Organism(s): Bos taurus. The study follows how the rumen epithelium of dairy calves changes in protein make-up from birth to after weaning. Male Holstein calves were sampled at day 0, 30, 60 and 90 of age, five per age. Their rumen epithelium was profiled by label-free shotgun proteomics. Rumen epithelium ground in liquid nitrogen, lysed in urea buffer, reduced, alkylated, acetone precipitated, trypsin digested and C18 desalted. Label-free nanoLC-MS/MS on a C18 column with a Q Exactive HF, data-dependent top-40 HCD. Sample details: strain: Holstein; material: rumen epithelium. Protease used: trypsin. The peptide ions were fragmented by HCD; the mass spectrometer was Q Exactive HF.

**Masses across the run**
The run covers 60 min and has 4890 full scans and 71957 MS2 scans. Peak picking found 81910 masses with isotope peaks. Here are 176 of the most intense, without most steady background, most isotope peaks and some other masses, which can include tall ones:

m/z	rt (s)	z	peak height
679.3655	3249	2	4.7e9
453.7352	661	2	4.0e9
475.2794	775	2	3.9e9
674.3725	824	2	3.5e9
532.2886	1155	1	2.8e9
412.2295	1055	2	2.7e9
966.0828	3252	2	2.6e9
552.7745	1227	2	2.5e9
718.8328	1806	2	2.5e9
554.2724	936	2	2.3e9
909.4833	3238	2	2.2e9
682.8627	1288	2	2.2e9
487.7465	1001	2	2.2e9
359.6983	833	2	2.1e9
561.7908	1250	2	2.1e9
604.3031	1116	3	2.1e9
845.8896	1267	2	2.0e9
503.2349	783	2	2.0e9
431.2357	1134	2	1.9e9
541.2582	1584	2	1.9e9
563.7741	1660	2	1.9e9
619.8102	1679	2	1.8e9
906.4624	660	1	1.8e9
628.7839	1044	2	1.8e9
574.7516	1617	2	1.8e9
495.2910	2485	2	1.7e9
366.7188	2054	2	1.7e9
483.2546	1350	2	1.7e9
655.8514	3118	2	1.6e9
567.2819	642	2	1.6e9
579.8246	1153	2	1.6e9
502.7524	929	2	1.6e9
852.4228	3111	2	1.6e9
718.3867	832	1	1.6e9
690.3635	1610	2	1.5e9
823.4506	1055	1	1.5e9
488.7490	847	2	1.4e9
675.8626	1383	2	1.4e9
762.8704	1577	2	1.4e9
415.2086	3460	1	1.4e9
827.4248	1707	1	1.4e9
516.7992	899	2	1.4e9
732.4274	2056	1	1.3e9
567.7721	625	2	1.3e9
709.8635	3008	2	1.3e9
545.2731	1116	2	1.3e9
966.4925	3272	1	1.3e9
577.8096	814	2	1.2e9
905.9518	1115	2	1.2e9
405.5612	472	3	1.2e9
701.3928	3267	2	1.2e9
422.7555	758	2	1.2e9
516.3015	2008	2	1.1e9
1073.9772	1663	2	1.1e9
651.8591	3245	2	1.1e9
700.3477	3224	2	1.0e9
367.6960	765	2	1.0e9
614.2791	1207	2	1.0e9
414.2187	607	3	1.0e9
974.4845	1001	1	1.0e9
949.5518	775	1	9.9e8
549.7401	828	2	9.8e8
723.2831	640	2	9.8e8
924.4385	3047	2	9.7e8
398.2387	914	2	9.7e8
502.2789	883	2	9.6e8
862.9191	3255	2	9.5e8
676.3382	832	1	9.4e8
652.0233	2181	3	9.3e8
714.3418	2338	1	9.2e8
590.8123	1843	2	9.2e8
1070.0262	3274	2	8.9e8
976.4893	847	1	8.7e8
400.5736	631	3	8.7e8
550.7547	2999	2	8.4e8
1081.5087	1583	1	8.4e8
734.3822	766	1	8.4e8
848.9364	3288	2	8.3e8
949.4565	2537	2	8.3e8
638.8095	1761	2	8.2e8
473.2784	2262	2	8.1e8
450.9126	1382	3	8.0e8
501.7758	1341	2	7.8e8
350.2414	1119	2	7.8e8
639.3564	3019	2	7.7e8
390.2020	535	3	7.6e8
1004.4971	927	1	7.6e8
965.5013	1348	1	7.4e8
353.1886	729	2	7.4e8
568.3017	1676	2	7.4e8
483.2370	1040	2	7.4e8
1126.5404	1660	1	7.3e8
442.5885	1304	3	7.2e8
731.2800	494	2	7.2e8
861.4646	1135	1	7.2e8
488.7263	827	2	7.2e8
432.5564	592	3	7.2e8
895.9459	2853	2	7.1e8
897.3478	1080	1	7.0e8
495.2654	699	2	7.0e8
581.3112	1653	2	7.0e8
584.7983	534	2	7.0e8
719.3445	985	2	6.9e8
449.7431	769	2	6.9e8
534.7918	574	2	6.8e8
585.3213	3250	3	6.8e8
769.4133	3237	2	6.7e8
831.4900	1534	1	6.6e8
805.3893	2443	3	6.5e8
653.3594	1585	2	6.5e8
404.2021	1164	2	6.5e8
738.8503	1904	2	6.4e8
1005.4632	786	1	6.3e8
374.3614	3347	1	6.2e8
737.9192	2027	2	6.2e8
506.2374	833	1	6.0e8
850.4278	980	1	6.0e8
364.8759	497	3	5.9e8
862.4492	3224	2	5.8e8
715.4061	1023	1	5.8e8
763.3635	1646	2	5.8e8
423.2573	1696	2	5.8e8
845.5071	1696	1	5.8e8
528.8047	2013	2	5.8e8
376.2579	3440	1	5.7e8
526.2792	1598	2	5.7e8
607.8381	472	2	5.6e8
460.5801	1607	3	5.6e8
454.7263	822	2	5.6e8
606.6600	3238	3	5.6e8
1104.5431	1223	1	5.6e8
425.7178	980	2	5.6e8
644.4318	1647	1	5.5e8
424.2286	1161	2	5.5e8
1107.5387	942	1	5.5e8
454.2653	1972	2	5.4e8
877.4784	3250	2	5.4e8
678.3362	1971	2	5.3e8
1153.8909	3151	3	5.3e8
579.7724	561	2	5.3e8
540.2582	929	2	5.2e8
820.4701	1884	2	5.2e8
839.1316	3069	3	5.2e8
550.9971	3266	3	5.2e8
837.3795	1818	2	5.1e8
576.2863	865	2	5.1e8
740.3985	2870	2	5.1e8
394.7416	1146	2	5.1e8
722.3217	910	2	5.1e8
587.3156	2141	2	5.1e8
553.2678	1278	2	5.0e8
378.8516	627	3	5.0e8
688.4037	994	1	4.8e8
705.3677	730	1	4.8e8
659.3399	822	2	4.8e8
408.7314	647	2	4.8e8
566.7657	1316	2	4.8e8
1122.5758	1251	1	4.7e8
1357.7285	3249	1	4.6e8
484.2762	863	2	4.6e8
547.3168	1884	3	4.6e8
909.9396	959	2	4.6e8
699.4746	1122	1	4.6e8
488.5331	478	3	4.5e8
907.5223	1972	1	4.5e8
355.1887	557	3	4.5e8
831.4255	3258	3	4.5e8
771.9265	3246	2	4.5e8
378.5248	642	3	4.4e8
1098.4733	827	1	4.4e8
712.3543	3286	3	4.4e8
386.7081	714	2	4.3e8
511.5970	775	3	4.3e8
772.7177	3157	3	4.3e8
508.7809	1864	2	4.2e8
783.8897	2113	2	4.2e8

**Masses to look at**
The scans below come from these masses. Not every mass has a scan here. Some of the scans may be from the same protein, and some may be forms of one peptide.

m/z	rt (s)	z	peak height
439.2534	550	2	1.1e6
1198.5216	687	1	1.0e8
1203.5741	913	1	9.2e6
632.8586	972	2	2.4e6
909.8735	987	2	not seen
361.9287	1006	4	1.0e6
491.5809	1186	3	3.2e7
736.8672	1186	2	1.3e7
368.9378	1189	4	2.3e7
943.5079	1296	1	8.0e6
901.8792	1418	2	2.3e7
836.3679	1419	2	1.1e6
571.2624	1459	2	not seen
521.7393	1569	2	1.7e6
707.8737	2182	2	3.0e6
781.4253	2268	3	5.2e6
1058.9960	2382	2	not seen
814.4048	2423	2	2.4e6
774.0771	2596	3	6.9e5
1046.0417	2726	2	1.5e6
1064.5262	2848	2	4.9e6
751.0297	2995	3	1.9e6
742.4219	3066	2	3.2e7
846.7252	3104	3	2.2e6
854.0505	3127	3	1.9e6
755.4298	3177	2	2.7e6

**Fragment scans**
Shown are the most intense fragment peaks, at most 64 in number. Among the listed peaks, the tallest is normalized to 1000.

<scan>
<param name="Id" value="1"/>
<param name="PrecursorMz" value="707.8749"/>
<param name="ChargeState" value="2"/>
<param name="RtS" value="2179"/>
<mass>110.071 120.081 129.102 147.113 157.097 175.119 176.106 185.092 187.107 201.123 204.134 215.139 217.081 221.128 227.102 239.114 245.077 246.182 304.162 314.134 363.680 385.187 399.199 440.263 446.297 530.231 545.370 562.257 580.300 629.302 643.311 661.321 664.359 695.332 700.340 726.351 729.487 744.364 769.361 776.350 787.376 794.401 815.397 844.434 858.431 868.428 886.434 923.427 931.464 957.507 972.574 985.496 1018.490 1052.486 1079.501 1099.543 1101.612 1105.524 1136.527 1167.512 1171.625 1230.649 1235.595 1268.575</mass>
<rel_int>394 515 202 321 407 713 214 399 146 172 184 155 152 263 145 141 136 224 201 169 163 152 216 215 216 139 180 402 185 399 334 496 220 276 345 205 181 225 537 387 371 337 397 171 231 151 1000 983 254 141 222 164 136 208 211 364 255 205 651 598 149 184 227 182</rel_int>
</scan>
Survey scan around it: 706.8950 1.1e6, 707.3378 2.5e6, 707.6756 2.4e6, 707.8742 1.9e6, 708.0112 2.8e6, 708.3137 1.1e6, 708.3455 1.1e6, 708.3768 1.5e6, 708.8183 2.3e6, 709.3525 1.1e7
Peaks accounted for:
y1 +K	147.113
y2 +V	246.182
y4 +SI	446.297
y5 +V	545.370
y7 +AI	729.487
y9 +NE	972.574
y10 +E	1101.612
y11 +E	1230.649
y12^2+ +P	664.359
b2 +SP	185.092
b3 +E	314.134
y1-H2O	129.102
a2	157.097
Best candidate: SPEENEAIVSIVK
Certainty: firm
Further peaks fit a co-eluting peptide: HTFSGVASVESSSGEAFHVGK [z=3] - y2 204.134, b2 239.114, y4 440.263, b6 629.302, b7 700.340, b8 787.376, y8 844.434, y9 931.464, y10 1018.490, y11 1105.524

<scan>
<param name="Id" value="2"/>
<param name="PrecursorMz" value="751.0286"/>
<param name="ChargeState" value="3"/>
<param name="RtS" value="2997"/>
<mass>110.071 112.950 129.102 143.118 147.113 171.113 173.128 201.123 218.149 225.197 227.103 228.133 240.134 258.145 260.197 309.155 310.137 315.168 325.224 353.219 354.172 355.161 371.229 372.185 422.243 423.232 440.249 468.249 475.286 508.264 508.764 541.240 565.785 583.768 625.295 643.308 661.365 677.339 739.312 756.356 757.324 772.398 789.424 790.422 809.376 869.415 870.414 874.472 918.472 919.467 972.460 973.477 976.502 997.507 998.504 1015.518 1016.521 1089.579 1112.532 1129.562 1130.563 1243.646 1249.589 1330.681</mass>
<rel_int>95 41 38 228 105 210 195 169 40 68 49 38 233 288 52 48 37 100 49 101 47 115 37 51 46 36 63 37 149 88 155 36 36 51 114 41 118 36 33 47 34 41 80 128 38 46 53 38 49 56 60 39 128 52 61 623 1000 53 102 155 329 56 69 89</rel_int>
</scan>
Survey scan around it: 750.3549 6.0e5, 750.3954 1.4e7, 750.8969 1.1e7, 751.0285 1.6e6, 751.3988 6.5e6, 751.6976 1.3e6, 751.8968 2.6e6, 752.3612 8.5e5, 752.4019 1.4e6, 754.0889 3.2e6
Peaks accounted for:
y1 +K	147.113
y2 +A	218.149
y5 +FYD	643.308
y8 +SEL	972.460
b7	809.376
b10^2+ +VEE	583.768
y1-H2O	129.102
y2-NH3	201.123
y3-H2O	315.168
y5-H2O	625.295
b15-H2O^2+	869.415
a3	258.145
immonium H	110.071
Best candidate: DGIEKEHVEEISELFYDAK
Certainty: good
Further peaks fit a co-eluting peptide: GISLNPEQWSQLK [z=2] - b2 171.113, y2 260.197, b4 371.229, y4 475.286, y5 661.365, y6 789.424, y8 1015.518, b10 1112.532, y9 1129.562

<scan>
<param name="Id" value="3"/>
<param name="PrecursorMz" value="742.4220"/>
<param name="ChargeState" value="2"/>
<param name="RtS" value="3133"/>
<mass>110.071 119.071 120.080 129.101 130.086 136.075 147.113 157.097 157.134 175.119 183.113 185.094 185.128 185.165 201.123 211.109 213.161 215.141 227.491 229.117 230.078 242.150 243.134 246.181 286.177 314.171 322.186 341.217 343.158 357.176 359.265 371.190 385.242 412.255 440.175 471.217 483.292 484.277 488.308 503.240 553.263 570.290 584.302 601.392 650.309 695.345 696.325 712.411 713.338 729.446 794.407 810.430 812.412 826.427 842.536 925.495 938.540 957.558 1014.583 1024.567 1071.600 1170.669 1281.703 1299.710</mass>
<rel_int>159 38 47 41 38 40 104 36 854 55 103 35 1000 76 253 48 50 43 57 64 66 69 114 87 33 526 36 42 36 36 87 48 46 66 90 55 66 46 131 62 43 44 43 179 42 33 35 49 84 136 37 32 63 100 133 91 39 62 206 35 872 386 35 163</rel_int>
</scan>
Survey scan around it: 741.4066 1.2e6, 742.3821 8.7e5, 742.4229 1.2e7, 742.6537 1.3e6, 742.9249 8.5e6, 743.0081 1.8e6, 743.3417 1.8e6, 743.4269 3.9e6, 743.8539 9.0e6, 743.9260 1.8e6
Peaks accounted for:
y1 +K	147.113
y2 +V	246.181
y3 +L	359.265
y4 +E	488.308
y5 +L	601.392
y6 +Q	729.446
y7 +L	842.536
y8 +D	957.558
y9 +G	1014.583
y10 +G	1071.600
y11 +V	1170.669
y12 +E	1299.710
b2 +AL	185.128
b3 +E	314.171
y1-H2O	129.101
y1-NH3	130.086
y12-H2O	1281.703
a2	157.134
a3	286.177
int(VG)	157.097
int(LV-CO)	185.165
int(EV-CO)	201.123
int(EV-H2O)	211.109
int(LV)	213.161
int(LE-CO)	215.141
int(EV)	229.117
int(GGD)	230.078
int(LQ)	242.150
int(LE)	243.134
int(EVGG)	343.158
int(DLQ)	357.176
int(QLE)	371.190
int(LQLE)	484.277
Best candidate: ALEVGGDLQLELVK
Certainty: firm

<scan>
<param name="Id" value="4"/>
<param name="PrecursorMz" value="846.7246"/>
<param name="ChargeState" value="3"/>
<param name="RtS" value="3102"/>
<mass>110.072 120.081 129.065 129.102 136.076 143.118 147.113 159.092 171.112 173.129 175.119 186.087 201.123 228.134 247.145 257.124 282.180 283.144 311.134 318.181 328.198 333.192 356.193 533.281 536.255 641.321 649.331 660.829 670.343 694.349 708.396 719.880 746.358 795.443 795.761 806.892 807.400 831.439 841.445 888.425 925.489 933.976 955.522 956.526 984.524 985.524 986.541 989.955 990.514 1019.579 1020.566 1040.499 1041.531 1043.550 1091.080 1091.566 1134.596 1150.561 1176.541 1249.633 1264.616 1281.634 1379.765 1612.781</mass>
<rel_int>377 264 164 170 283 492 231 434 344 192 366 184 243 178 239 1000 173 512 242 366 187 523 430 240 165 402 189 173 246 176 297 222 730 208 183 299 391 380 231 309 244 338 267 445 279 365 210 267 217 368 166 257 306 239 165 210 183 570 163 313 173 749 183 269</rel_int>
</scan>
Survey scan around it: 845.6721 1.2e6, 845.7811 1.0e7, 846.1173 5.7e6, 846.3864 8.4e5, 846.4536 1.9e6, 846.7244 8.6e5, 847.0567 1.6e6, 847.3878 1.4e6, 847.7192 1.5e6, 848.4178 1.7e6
Peaks accounted for:
y1 +R	175.119
y4 +FNP	533.281
y5 +H	670.343
y8 +AAL	925.489
y12	1281.634
y12^2+	641.321
b2 +FY	311.134
y12-NH3	1264.616
a2	283.144
immonium H	110.072
immonium F	120.081
immonium Y	136.076
Best candidate: FYMNLLC[Carbamidomethyl]GEEPGSDAALHFNPR
Certainty: good
Further peaks fit a co-eluting peptide: AVQC[Carbamidomethyl]TSDYPEHVC[Carbamidomethyl]EVLLTMER [z=3] - b2 171.112, y5 649.331, y9 1150.561, y10 1249.633, y13 1612.781

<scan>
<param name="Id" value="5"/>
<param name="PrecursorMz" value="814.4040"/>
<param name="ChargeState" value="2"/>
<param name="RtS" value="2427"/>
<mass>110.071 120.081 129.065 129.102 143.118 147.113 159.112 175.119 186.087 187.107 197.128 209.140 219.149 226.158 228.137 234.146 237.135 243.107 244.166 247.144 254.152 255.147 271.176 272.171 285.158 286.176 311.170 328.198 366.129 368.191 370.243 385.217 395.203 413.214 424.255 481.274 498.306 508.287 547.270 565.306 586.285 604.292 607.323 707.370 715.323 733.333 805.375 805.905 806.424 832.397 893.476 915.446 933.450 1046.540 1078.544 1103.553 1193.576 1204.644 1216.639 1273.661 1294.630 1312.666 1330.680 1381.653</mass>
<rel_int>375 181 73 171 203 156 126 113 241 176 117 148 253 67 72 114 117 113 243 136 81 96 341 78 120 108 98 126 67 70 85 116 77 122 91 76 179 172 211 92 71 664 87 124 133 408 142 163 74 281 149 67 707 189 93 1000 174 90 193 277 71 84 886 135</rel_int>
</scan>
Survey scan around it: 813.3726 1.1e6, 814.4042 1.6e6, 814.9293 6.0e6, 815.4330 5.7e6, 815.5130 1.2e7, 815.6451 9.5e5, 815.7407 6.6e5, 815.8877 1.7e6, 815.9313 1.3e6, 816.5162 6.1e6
Peaks accounted for:
y1 +K	147.113
y6	707.370
y8 +SV	893.476
y10 +GQ	1078.544
y11 +N[Deamidated]	1193.576
y12 +T	1294.630
y13 +S	1381.653
b2 +VF	247.144
y1-H2O	129.102
a2	219.149
immonium F	120.081
Best candidate: VFSTN[Deamidated]GQSVNFDAIK
Certainty: good

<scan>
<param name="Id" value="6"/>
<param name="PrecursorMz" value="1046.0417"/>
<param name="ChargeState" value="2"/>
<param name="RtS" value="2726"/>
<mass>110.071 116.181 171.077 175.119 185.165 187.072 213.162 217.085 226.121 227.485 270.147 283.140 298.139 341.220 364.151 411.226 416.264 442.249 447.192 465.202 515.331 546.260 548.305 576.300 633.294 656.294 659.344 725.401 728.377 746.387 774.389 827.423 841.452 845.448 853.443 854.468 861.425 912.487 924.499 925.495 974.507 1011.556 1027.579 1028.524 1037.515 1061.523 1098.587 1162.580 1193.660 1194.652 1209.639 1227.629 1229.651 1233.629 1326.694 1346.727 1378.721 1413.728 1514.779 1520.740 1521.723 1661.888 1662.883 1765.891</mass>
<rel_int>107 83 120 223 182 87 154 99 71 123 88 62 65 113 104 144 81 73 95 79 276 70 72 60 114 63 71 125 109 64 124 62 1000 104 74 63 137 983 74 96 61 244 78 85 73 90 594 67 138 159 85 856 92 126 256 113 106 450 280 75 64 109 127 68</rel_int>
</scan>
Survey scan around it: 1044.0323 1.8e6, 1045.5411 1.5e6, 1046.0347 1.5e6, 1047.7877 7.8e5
Peaks accounted for:
y1 +R	175.119
b11	1229.651
y13-NH3	1514.779
Best candidate: KTQAESSKQIQQLESNNR picked at isotope +2
Certainty: tentative
Next best: GGSARELLGPASFPSPPPTPR, speculative
The evidence is split between these peptides.

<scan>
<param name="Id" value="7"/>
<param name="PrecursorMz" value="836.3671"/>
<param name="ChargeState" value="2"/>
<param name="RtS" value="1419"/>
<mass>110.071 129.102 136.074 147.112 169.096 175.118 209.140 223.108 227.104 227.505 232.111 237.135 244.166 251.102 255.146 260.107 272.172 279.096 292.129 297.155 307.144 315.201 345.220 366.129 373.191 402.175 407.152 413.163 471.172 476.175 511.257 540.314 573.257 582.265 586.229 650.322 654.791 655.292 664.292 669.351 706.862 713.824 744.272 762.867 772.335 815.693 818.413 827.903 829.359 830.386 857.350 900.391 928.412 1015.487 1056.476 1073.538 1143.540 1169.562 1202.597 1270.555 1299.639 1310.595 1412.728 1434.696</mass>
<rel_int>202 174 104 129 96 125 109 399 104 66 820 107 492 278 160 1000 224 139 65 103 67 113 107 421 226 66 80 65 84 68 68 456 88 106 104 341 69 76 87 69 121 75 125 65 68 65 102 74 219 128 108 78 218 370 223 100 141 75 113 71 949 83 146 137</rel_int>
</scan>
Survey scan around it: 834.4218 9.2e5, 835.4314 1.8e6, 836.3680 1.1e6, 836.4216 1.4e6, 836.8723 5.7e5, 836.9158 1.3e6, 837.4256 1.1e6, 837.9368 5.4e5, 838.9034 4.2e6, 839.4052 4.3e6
Peaks accounted for:
y1 +K	147.112
y2 +P	244.166
y3 +A	315.201
y6 +PGA	540.314
y7 +E	669.351
y10 +SVC[Carbamidomethyl]	1015.487
y11 +Q	1143.540
b2 +SY	251.102
b3 +D	366.129
b6 +YQS	744.272
y1-H2O	129.102
a2	223.108
int(PGAA)	297.155
int(DYQ)	407.152
immonium Y	136.074
Best candidate: SYDYQSVC[Carbamidomethyl]EPGAAPK
Certainty: firm
Further peaks fit a co-eluting peptide: C[Carbamidomethyl]VLPEEDSGELAKPK [z=2] - b2 260.107, b3 373.191, y10 1073.538, y12 1299.639, y13 1412.728

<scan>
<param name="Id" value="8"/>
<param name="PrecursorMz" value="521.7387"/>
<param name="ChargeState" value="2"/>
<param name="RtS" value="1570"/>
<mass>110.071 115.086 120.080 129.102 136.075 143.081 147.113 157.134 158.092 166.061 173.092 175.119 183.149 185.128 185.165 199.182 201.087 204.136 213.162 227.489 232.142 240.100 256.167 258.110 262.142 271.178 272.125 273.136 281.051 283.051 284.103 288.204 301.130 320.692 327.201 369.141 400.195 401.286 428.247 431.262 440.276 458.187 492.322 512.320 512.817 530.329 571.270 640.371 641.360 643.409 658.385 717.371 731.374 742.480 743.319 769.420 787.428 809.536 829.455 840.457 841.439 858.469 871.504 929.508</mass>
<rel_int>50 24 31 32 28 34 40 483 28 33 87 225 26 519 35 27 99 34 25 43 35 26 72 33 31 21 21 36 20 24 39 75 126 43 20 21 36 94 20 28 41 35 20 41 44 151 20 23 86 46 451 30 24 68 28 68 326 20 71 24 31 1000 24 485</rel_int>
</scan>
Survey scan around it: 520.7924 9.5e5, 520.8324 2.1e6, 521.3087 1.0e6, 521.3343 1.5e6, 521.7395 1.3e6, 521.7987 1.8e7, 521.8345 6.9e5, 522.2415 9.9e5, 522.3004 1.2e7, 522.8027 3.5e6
Peaks accounted for:
y1 +K	147.113
y6	743.319
b2 +LA	185.128
y1-H2O	129.102
a2	157.134
immonium F	120.080
Best candidate: LADFGTC[Carbamidomethyl]MK
Certainty: good
Further peaks fit a co-eluting peptide: LAAEQELIR [z=2] - y1 175.119, b3 256.167, y2 288.204, y3 401.286, y4 530.329, y5 658.385, y6 787.428, y7 858.469, y8 929.508

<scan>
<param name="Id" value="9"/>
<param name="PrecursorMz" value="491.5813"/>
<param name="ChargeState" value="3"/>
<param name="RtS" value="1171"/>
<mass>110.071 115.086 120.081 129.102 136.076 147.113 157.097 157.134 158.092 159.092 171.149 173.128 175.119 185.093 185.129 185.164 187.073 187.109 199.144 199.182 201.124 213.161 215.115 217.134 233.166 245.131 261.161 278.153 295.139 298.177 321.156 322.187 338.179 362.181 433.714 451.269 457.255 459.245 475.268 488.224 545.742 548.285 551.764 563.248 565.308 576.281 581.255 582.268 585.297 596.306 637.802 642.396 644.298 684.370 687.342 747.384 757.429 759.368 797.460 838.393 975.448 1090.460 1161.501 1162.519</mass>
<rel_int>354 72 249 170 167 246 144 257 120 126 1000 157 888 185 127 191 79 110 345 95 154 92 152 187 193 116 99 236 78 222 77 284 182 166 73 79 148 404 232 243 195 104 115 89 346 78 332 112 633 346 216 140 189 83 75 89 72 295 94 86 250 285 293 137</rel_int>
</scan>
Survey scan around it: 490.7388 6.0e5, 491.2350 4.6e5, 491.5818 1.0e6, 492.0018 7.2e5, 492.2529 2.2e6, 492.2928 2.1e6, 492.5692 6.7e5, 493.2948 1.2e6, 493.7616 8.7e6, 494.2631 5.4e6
Peaks accounted for:
y1 +R	175.119
y2 +F	322.187
y3 +H	459.245
y4 +H	596.306
y5 +Y	759.368
y7 +SE	975.448
y7^2+	488.224
y8 +D	1090.460
y8^2+	545.742
y9 +A	1161.501
y9^2+	581.255
y10^2+ +I	637.802
y11^2+ +V	687.342
b2 +VV	199.144
b10^2+	576.281
y1-NH3	158.092
a2	171.149
int(IA-CO)	157.134
int(IA)	185.129
int(VI-CO)	185.164
int(AD)	187.073
int(VI)	213.161
immonium H	110.071
immonium F	120.081
immonium Y	136.076
Best candidate: VVIADSEYHHFR
Certainty: firm

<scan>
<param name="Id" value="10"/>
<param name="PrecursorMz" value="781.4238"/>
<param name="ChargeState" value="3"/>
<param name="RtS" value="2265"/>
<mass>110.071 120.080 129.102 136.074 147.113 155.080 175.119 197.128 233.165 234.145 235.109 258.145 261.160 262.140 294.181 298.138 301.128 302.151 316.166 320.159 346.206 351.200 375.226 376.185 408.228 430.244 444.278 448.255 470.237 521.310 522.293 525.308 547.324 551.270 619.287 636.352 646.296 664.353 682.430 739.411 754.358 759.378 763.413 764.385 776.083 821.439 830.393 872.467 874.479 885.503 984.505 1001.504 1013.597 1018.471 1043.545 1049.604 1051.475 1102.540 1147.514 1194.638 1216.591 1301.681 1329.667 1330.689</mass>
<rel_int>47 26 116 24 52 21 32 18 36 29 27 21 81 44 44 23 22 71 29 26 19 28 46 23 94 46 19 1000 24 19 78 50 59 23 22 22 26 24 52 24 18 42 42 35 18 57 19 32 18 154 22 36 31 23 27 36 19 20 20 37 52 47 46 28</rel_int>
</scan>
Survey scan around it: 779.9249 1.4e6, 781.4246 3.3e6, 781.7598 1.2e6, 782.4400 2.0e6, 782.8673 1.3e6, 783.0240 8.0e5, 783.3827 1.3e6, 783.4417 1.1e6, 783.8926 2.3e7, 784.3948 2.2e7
Peaks accounted for:
y1 +K	147.113
y3 +AQ	346.206
y8	885.503
y9 +K	1013.597
b5	646.296
b6 +I	759.378
b7 +I	872.467
b8 +E	1001.504
b9 +T	1102.540
b10 +N	1216.591
b11 +I	1329.667
b14^2+ +KPS	821.439
y1-H2O	129.102
y2-NH3	258.145
a11	1301.681
immonium Y	136.074
Best candidate: YNRPDIIETNIKPSILEAQK
Certainty: firm

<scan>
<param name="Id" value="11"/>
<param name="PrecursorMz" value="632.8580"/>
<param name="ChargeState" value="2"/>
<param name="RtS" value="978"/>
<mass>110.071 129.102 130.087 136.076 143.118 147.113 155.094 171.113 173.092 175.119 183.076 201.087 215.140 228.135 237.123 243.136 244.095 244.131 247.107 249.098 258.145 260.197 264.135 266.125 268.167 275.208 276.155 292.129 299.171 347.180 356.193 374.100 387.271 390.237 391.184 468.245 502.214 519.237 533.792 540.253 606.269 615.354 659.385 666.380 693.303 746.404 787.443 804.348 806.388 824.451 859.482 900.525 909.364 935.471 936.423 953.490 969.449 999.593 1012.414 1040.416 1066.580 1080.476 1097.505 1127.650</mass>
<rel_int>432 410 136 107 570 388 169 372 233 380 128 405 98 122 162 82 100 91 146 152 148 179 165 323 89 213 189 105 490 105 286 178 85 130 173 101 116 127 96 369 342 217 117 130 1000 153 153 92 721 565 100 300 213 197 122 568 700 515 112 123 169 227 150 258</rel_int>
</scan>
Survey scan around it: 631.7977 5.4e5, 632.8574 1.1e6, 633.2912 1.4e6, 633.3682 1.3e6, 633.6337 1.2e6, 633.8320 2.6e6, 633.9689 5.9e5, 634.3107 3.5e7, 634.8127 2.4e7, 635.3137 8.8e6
Peaks accounted for:
y1 +R	175.119
y3 +VL	387.271
y6 +SQG	659.385
y7 +Q	787.443
y8 +L	900.525
y9 +V	999.593
y10 +Q	1127.650
b2 +HQ	266.125
b2-NH3	249.098
b3-H2O	347.180
immonium H	110.071
Best candidate: HQVLQSQGVLR
Certainty: firm
Further peaks fit a co-eluting peptide: EAIEGTYIDKK [z=2] - y1 147.113, b2 201.087, y2 275.208, y3 390.237, y5 666.380, y7 824.451, y8 953.490, y9 1066.580

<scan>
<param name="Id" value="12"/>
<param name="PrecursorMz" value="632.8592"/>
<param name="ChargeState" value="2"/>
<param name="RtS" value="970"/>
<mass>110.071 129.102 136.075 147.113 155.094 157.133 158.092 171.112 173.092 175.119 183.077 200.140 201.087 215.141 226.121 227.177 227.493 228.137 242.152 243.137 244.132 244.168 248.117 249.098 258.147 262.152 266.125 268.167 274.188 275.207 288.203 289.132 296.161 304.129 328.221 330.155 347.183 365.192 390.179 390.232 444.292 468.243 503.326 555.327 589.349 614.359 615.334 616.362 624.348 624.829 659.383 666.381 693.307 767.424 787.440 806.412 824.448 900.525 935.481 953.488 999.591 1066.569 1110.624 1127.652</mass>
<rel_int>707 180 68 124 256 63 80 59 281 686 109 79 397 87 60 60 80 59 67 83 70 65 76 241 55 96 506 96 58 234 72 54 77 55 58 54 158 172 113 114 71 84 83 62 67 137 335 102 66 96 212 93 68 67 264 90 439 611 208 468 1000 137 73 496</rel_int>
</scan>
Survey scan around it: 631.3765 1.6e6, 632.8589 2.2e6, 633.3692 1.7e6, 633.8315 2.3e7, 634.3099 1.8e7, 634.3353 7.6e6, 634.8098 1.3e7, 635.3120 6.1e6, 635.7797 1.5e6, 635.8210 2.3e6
Same precursor as scan 11 and at about the same time. Recurring here: that scan's b2, y1, y6, y7, y8, y9 and y10.
Peaks accounted for:
y1 +R	175.119
y2 +L	288.203
y4 +GV	444.292
y6 +SQ	659.383
y7 +Q	787.440
y8 +L	900.525
y9 +V	999.591
y10 +Q	1127.652
b2 +HQ	266.125
b3 +V	365.192
b6^2+ +LQS	347.183
y1-NH3	158.092
y5-NH3	555.327
y10-NH3	1110.624
b2-H2O	248.117
b2-NH3	249.098
parent-NH3^2+	624.348
int(LQ)	242.152
immonium H	110.071
Best candidate: HQVLQSQGVLR
Certainty: firm
Further peaks fit a co-eluting peptide: EAIEGTYIDKK [z=2] - y1 147.113, b2 201.087, y2 275.207, y3 390.232, y5 666.381, y6 767.424, y7 824.448, y8 953.488, y9 1066.569

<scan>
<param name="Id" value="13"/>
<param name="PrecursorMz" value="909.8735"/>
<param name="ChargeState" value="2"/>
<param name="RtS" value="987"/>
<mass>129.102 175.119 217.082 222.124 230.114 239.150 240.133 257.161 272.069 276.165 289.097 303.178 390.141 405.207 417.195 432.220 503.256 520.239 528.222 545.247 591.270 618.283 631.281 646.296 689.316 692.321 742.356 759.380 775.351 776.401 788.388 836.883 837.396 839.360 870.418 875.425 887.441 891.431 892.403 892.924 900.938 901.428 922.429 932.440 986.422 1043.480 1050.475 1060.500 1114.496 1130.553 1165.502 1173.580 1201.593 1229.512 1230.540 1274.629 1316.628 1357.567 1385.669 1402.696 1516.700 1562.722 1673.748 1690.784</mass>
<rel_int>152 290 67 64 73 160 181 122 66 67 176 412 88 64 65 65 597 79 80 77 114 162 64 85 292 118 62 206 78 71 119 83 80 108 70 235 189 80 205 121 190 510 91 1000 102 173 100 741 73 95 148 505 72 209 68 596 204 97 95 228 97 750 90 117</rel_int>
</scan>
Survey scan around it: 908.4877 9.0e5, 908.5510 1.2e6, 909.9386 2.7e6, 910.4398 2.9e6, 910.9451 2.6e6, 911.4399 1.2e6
Peaks accounted for:
y1 +R	175.119
y2 +T	276.165
y3 +E	405.207
y4 +D	520.239
y5 +A	591.270
y6 +T	692.321
y7 +M[Oxidation]	839.360
y8 +F	986.422
y9 +Q	1114.496
y10 +D	1229.512
y11 +Q	1357.567
y8-CH4SO	922.429
Best candidate: GSSETQDQFM[Oxidation]TADETR
Certainty: good

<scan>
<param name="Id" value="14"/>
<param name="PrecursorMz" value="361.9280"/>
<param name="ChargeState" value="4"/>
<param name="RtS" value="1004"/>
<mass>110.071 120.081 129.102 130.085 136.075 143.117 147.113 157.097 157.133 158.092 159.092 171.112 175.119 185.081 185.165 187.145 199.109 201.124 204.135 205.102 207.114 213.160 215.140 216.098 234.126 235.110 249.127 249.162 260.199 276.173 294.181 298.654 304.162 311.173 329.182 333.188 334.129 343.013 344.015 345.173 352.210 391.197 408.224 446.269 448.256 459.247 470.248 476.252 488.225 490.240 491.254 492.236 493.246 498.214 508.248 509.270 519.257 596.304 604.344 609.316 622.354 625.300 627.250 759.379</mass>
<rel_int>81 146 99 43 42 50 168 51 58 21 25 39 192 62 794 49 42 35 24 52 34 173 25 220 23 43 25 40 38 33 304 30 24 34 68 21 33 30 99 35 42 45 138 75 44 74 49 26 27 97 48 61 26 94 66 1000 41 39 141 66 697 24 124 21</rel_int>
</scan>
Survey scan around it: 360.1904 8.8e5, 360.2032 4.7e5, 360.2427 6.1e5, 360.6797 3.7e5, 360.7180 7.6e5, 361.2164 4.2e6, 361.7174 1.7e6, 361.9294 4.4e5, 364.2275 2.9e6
Peaks accounted for:
y1 +R	175.119
y3 +HF	459.247
y4 +H	596.304
y4^2+	298.654
y7^2+ +SEY	488.225
b2 +AV	171.112
y1-NH3	158.092
a2	143.117
immonium H	110.071
immonium F	120.081
immonium Y	136.075
Best candidate: AVIADSEYHHFR
Certainty: good

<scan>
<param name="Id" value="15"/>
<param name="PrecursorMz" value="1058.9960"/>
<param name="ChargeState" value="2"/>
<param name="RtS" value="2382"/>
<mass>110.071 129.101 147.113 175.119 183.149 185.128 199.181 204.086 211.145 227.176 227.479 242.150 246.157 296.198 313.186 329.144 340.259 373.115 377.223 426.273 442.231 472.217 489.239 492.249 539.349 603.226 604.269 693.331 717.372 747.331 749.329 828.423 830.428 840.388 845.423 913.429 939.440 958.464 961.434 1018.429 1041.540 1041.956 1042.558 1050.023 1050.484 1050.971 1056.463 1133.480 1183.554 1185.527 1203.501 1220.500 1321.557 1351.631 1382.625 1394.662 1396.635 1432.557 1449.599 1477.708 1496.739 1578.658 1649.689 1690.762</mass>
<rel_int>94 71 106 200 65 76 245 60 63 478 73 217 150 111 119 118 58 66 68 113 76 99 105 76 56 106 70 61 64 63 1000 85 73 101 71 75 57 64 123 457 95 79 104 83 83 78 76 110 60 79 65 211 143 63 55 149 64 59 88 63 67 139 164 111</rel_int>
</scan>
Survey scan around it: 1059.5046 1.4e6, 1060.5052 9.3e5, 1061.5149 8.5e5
Peaks accounted for:
y1 +K	147.113
y3 +MV	377.223
y4 +D	492.249
y6 +PC[Carbamidomethyl]	749.329
y9 +GPD	1018.429
y10 +D	1133.480
y11 +S	1220.500
y12 +T	1321.557
y13 +Q	1449.599
y14 +E	1578.658
y15 +A	1649.689
b2 +LL	227.176
b3 +I	340.259
b5 +QA	539.349
y1-H2O	129.101
y13-NH3	1432.557
b13-NH3	1351.631
a2	199.181
parent-NH3^2+	1050.484
int(IQ)	242.150
int(IQA)	313.186
int(QAE)	329.144
int(LIQA)	426.273
int(IQAE)	442.231
int(PC[Carbamidomethyl]DMV)	603.226
Best candidate: LLIQAEQTSDGPDPC[Carbamidomethyl]DMVK
Certainty: firm

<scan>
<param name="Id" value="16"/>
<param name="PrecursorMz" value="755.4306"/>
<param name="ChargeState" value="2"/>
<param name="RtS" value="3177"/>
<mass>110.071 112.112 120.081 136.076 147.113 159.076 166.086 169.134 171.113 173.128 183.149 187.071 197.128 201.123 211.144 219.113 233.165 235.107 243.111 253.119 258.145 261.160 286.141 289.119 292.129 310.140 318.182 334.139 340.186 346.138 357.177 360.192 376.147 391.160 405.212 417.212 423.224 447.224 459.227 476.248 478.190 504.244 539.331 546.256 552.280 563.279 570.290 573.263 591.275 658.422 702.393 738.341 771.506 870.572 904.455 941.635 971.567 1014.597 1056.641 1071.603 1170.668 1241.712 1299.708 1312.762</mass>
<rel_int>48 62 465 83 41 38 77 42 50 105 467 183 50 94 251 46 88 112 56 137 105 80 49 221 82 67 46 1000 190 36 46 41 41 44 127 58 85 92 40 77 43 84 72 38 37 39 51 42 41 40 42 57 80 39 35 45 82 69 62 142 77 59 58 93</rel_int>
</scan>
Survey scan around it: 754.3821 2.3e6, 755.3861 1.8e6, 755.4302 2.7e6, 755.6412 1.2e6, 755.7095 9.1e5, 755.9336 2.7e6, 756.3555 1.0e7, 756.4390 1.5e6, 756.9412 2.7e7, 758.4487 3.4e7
Peaks accounted for:
y1 +K	147.113
y10	1071.603
y11 +V	1170.668
y12 +E	1299.708
b2 +[Delta:H(2)C(2)]-AL	211.144
b3 +E	340.186
a2	183.149
int(EVG)	286.141
int(DLQ)	357.177
Best candidate: [Delta:H(2)C(2)]-ALEVGGDLQLELVK
Certainty: speculative

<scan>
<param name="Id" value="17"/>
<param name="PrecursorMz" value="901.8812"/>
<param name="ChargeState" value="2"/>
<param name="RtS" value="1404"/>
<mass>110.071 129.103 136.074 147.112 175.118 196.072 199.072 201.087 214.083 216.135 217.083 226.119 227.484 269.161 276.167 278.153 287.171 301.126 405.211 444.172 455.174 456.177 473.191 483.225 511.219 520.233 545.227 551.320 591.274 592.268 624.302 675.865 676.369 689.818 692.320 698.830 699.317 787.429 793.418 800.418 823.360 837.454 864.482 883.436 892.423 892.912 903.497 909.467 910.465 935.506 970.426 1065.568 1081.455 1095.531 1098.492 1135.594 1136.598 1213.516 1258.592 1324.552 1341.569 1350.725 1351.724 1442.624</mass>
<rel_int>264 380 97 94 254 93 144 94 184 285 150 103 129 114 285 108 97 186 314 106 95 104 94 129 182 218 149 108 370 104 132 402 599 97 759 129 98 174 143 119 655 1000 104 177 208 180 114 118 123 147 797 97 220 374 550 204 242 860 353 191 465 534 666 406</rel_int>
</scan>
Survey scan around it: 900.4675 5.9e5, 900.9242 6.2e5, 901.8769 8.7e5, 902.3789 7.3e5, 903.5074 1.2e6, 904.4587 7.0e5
Against scan 13, the neutral mass is about 15.98 Da lighter. Recurring here: scan 13's y1, y2, y3, y4, y5 and y6. Moved by the same mass: scan 13's y7 to 823.360, y8 to 970.426, y9 to 1098.492, y10 to 1213.516, y11 to 1341.569.
Peaks accounted for:
y1 +R	175.118
y2 +T	276.167
y3 +E	405.211
y4 +D	520.233
y5 +A	591.274
y6 +T	692.320
y7 +M	823.360
y8 +F	970.426
y9 +Q	1098.492
y10 +D	1213.516
y11 +Q	1341.569
y12 +T	1442.624
y9-NH3	1081.455
y11-NH3	1324.552
b3-H2O	214.083
b5-H2O	444.172
int(SE-H2O)	199.072
int(SE)	217.083
Best candidate: GSSETQDQFMTADETR
Certainty: firm

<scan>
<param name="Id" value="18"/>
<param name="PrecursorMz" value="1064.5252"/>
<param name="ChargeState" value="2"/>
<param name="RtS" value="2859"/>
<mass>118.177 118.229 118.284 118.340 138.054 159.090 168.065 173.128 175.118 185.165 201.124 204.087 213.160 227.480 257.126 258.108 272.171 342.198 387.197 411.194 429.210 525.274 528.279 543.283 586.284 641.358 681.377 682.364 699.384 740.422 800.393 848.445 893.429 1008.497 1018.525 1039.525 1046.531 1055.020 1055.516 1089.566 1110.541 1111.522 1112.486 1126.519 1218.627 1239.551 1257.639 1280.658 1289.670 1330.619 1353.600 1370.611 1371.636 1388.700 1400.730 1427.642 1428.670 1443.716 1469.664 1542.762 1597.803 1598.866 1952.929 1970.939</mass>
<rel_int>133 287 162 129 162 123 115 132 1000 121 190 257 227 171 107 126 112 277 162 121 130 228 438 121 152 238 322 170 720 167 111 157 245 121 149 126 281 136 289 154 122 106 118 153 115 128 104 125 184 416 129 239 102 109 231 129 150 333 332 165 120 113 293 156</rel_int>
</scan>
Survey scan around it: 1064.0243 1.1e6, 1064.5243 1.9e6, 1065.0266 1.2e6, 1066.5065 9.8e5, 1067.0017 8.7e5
Peaks accounted for:
y1 +R	175.118
y3 +PD	387.197
y6 +VGR	699.384
y14^2+	800.393
y15^2+ +W	893.429
b2 +LV	213.160
b3 +E	342.198
b4 +W	528.279
b5 +I	641.358
b6 +V	740.422
b12	1428.670
b17	1952.929
y6-H2O	681.377
y6-NH3	682.364
y11-NH3	1239.551
y12-NH3	1370.611
y13-NH3	1469.664
a2	185.165
parent-H2O^2+	1055.020
parent-NH3^2+	1055.516
int(EWI)	429.210
int(PDVGR)	525.274
immonium W	159.090
Best candidate: LVEWIVMQC[Carbamidomethyl]GPDVGRPDR picked at isotope +1
Certainty: good

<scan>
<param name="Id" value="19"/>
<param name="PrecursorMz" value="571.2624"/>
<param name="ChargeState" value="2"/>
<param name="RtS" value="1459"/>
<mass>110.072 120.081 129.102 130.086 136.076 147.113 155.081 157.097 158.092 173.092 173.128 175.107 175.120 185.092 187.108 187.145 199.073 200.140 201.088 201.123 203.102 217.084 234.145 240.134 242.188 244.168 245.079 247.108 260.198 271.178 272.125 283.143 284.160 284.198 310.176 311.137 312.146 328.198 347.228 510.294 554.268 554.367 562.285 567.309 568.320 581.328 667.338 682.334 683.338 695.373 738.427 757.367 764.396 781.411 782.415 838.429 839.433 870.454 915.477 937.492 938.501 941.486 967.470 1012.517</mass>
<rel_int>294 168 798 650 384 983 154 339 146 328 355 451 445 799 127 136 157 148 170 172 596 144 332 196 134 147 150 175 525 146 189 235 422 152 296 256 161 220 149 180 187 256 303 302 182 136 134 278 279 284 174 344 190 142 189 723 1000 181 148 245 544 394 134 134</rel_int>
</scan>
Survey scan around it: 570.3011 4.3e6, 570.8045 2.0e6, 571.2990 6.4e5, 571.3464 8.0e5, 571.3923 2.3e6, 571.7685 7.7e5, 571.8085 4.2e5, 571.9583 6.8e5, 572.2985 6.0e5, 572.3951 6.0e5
Peaks accounted for:
y1 +K	147.113
y2 +S	234.145
y3 +I	347.228
y4 +Y	510.294
y5 +A	581.328
y6 +N	695.373
b2 +ED	245.079
y1-H2O	129.102
y1-NH3	130.086
a2	217.084
immonium Y	136.076
Best candidate: EDAMNAYISK
Certainty: firm

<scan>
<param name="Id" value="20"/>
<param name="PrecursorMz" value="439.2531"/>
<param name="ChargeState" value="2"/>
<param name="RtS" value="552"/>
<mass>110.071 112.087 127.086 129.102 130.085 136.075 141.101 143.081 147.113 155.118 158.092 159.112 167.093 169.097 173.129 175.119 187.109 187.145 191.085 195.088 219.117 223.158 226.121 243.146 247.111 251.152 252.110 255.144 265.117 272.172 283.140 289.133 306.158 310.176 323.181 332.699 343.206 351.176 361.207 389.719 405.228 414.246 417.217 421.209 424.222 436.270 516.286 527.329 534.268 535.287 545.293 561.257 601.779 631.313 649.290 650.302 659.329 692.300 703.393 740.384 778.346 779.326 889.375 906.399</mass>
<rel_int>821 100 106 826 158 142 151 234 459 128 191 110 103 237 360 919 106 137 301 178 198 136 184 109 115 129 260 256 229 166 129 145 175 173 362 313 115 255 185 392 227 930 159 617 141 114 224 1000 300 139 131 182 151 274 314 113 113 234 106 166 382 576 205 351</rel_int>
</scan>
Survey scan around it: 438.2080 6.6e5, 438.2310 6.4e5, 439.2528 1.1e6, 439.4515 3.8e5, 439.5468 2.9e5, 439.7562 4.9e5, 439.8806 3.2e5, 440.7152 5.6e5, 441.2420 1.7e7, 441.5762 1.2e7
Peaks accounted for:
y1 +R	175.119
y2 +P	272.172
y3 +A	343.206
y4 +A	414.246
y5 +I	527.329
y6^2+ +H	332.699
y7^2+ +G	361.207
y8^2+ +G	389.719
b4	351.176
b8	703.393
y1-NH3	158.092
y2-NH3	255.144
a2	129.102
a4	323.181
int(GGH)	252.110
immonium H	110.071
immonium R-NH3	112.087
Best candidate: VGGHIAAPR
Certainty: firm

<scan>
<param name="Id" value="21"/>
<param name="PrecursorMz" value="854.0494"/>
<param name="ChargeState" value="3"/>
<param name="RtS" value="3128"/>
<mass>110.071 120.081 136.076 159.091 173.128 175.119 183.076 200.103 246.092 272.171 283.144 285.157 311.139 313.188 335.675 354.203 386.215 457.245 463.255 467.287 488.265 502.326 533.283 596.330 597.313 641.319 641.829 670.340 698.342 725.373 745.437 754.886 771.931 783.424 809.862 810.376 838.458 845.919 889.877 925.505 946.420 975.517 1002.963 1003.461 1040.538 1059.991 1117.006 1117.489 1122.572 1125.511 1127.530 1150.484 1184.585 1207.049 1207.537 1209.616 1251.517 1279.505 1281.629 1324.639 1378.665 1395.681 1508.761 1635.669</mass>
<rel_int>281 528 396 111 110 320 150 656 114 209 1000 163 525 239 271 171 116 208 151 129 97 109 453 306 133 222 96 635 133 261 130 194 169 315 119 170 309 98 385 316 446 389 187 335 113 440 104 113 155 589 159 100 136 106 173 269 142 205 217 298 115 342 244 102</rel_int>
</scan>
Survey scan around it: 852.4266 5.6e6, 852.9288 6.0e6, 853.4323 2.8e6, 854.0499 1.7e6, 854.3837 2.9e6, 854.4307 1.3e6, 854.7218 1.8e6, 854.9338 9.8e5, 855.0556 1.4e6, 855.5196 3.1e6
Relative to scan 4, this peptide measures about 21.97 Da heavier. Shared peaks include scan 4's b2, y1, y4, y5, y8, y12 and y12^2+.
Peaks accounted for:
y1 +R	175.119
y2 +P	272.171
y3 +N	386.215
y4 +F	533.283
y5 +H	670.340
y5^2+	335.675
y6 +L	783.424
y8 +AA	925.505
y8^2+	463.255
y9 +D	1040.538
y11 +GS	1184.585
y12 +P	1281.629
y12^2+	641.319
y15^2+ +GE[Cation:Na]E	809.862
y16^2+ +C[Carbamidomethyl]	889.877
y17^2+ +L	946.420
y18^2+ +L	1002.963
y19^2+ +N	1059.991
y20^2+ +M	1125.511
y21^2+ +Y	1207.049
b2 +FY	311.139
b9	1150.484
b10 +E	1279.505
y20-NH3^2+	1117.006
a2	283.144
a10	1251.517
int(MN)	246.092
immonium H	110.071
immonium F	120.081
immonium Y	136.076
y18^2+ M+1	1003.461
Best candidate: FYMNLLC[Carbamidomethyl]GEEPGSDAALHFNPR with a sodium ion in place of a proton (+21.982 Da) (unlocalised)
Certainty: good

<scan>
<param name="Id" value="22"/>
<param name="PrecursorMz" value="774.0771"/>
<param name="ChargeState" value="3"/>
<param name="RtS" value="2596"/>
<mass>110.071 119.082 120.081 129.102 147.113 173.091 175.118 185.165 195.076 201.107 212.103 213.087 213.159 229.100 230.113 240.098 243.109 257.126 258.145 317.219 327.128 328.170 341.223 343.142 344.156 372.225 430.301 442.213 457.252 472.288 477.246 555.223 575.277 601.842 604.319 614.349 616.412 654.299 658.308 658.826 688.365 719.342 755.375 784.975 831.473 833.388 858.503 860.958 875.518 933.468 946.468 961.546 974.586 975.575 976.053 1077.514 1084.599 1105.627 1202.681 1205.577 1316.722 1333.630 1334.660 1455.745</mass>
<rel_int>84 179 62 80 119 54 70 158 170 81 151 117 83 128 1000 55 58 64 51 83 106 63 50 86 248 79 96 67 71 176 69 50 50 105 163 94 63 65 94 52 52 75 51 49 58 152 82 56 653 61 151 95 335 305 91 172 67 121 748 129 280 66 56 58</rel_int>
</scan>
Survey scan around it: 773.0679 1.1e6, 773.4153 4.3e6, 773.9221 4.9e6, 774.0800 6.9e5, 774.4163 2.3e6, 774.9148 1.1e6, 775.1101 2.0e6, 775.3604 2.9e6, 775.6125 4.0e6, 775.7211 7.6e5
Peaks accounted for:
y1 +R	175.118
y4 +PVT	472.288
y10	1084.599
y16^2+	860.958
a2	173.091
immonium H	110.071
Best candidate: AEQATVLIGSEHGLVEVDPVTR
Certainty: tentative
Next best: VIGHPDIVINNAAGNFISPSER, speculative
The evidence is split between these peptides.
Further peaks fit a co-eluting peptide: TQNPMVTGTSVLGLK [z=2] - y1 147.113, b2 230.113, y3 317.219, b3 344.156, y4 430.301, y9 875.518, y10 974.586, y11 1105.627, y12 1202.681, y13 1316.722

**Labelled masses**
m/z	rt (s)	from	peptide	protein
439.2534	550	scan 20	VGGHIAAPR	SFTPA1
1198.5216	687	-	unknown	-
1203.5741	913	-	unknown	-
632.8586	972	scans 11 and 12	HQVLQSQGVLR	SFTPA1
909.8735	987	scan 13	GSSETQDQFM[Oxidation]TADETR	a variant or close relative of CD44
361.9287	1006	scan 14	AVIADSEYHHFR	LGALS7
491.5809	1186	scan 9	VVIADSEYHHFR	a variant or close relative of LGALS7
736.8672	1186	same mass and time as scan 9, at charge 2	VVIADSEYHHFR	a variant or close relative of LGALS7
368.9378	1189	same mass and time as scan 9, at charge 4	VVIADSEYHHFR	a variant or close relative of LGALS7
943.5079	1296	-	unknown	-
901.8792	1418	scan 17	GSSETQDQFMTADETR	a variant or close relative of CD44
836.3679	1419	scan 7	SYDYQSVC[Carbamidomethyl]EPGAAPK	CACNA2D1
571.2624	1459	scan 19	EDAMNAYISK	ACBD7
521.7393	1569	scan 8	LADFGTC[Carbamidomethyl]MK	ROCK2
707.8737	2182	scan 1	SPEENEAIVSIVK	SFTPA1
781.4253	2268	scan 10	YNRPDIIETNIKPSILEAQK	ELP1
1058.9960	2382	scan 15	LLIQAEQTSDGPDPC[Carbamidomethyl]DMVK	CACNA2D1
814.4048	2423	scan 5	VFSTN[Deamidated]GQSVNFDAIK	SFTPA1
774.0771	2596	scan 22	AEQATVLIGSEHGLVEVDPVTR (uncertain)	ELP1, if the peptide is right
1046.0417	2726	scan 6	KTQAESSKQIQQLESNNR picked at isotope +2 (only a guess)	ROCK2, if the peptide is right
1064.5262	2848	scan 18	LVEWIVMQC[Carbamidomethyl]GPDVGRPDR picked at isotope +1	TAGLN
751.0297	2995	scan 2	DGIEKEHVEEISELFYDAK	RUVBL1
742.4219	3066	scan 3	ALEVGGDLQLELVK	LGALS7
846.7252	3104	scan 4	FYMNLLC[Carbamidomethyl]GEEPGSDAALHFNPR	a variant or close relative of LGALS7
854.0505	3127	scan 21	FYMNLLC[Carbamidomethyl]GEEPGSDAALHFNPR with a sodium ion in place of a proton (+21.982 Da) (unlocalised)	a variant or close relative of LGALS7
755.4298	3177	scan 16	[Delta:H(2)C(2)]-ALEVGGDLQLELVK (only a guess)	LGALS7, if the peptide is right

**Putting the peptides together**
- Scans 1, 5, 11, 12 and 20: 4 peptides of Pulmonary surfactant-associated protein A (SFTPA1, Q6RXL1). These scans cover residues 116-126, 138-152 and 158-179 of its 248 residues.
- Scans 3, 4, 9, 14 and 21: 4 peptides of Galectin (LGALS7, A0A3Q1MTP5) or of its close relatives. Scan 16 may belong here too.
- Scans 7 and 15: 2 peptides of Calcium voltage-gated channel auxiliary subunit alpha2delta 1 (CACNA2D1, A0AAA9TH89). These scans cover residues 897-911 and 1030-1048 of its 1103 residues.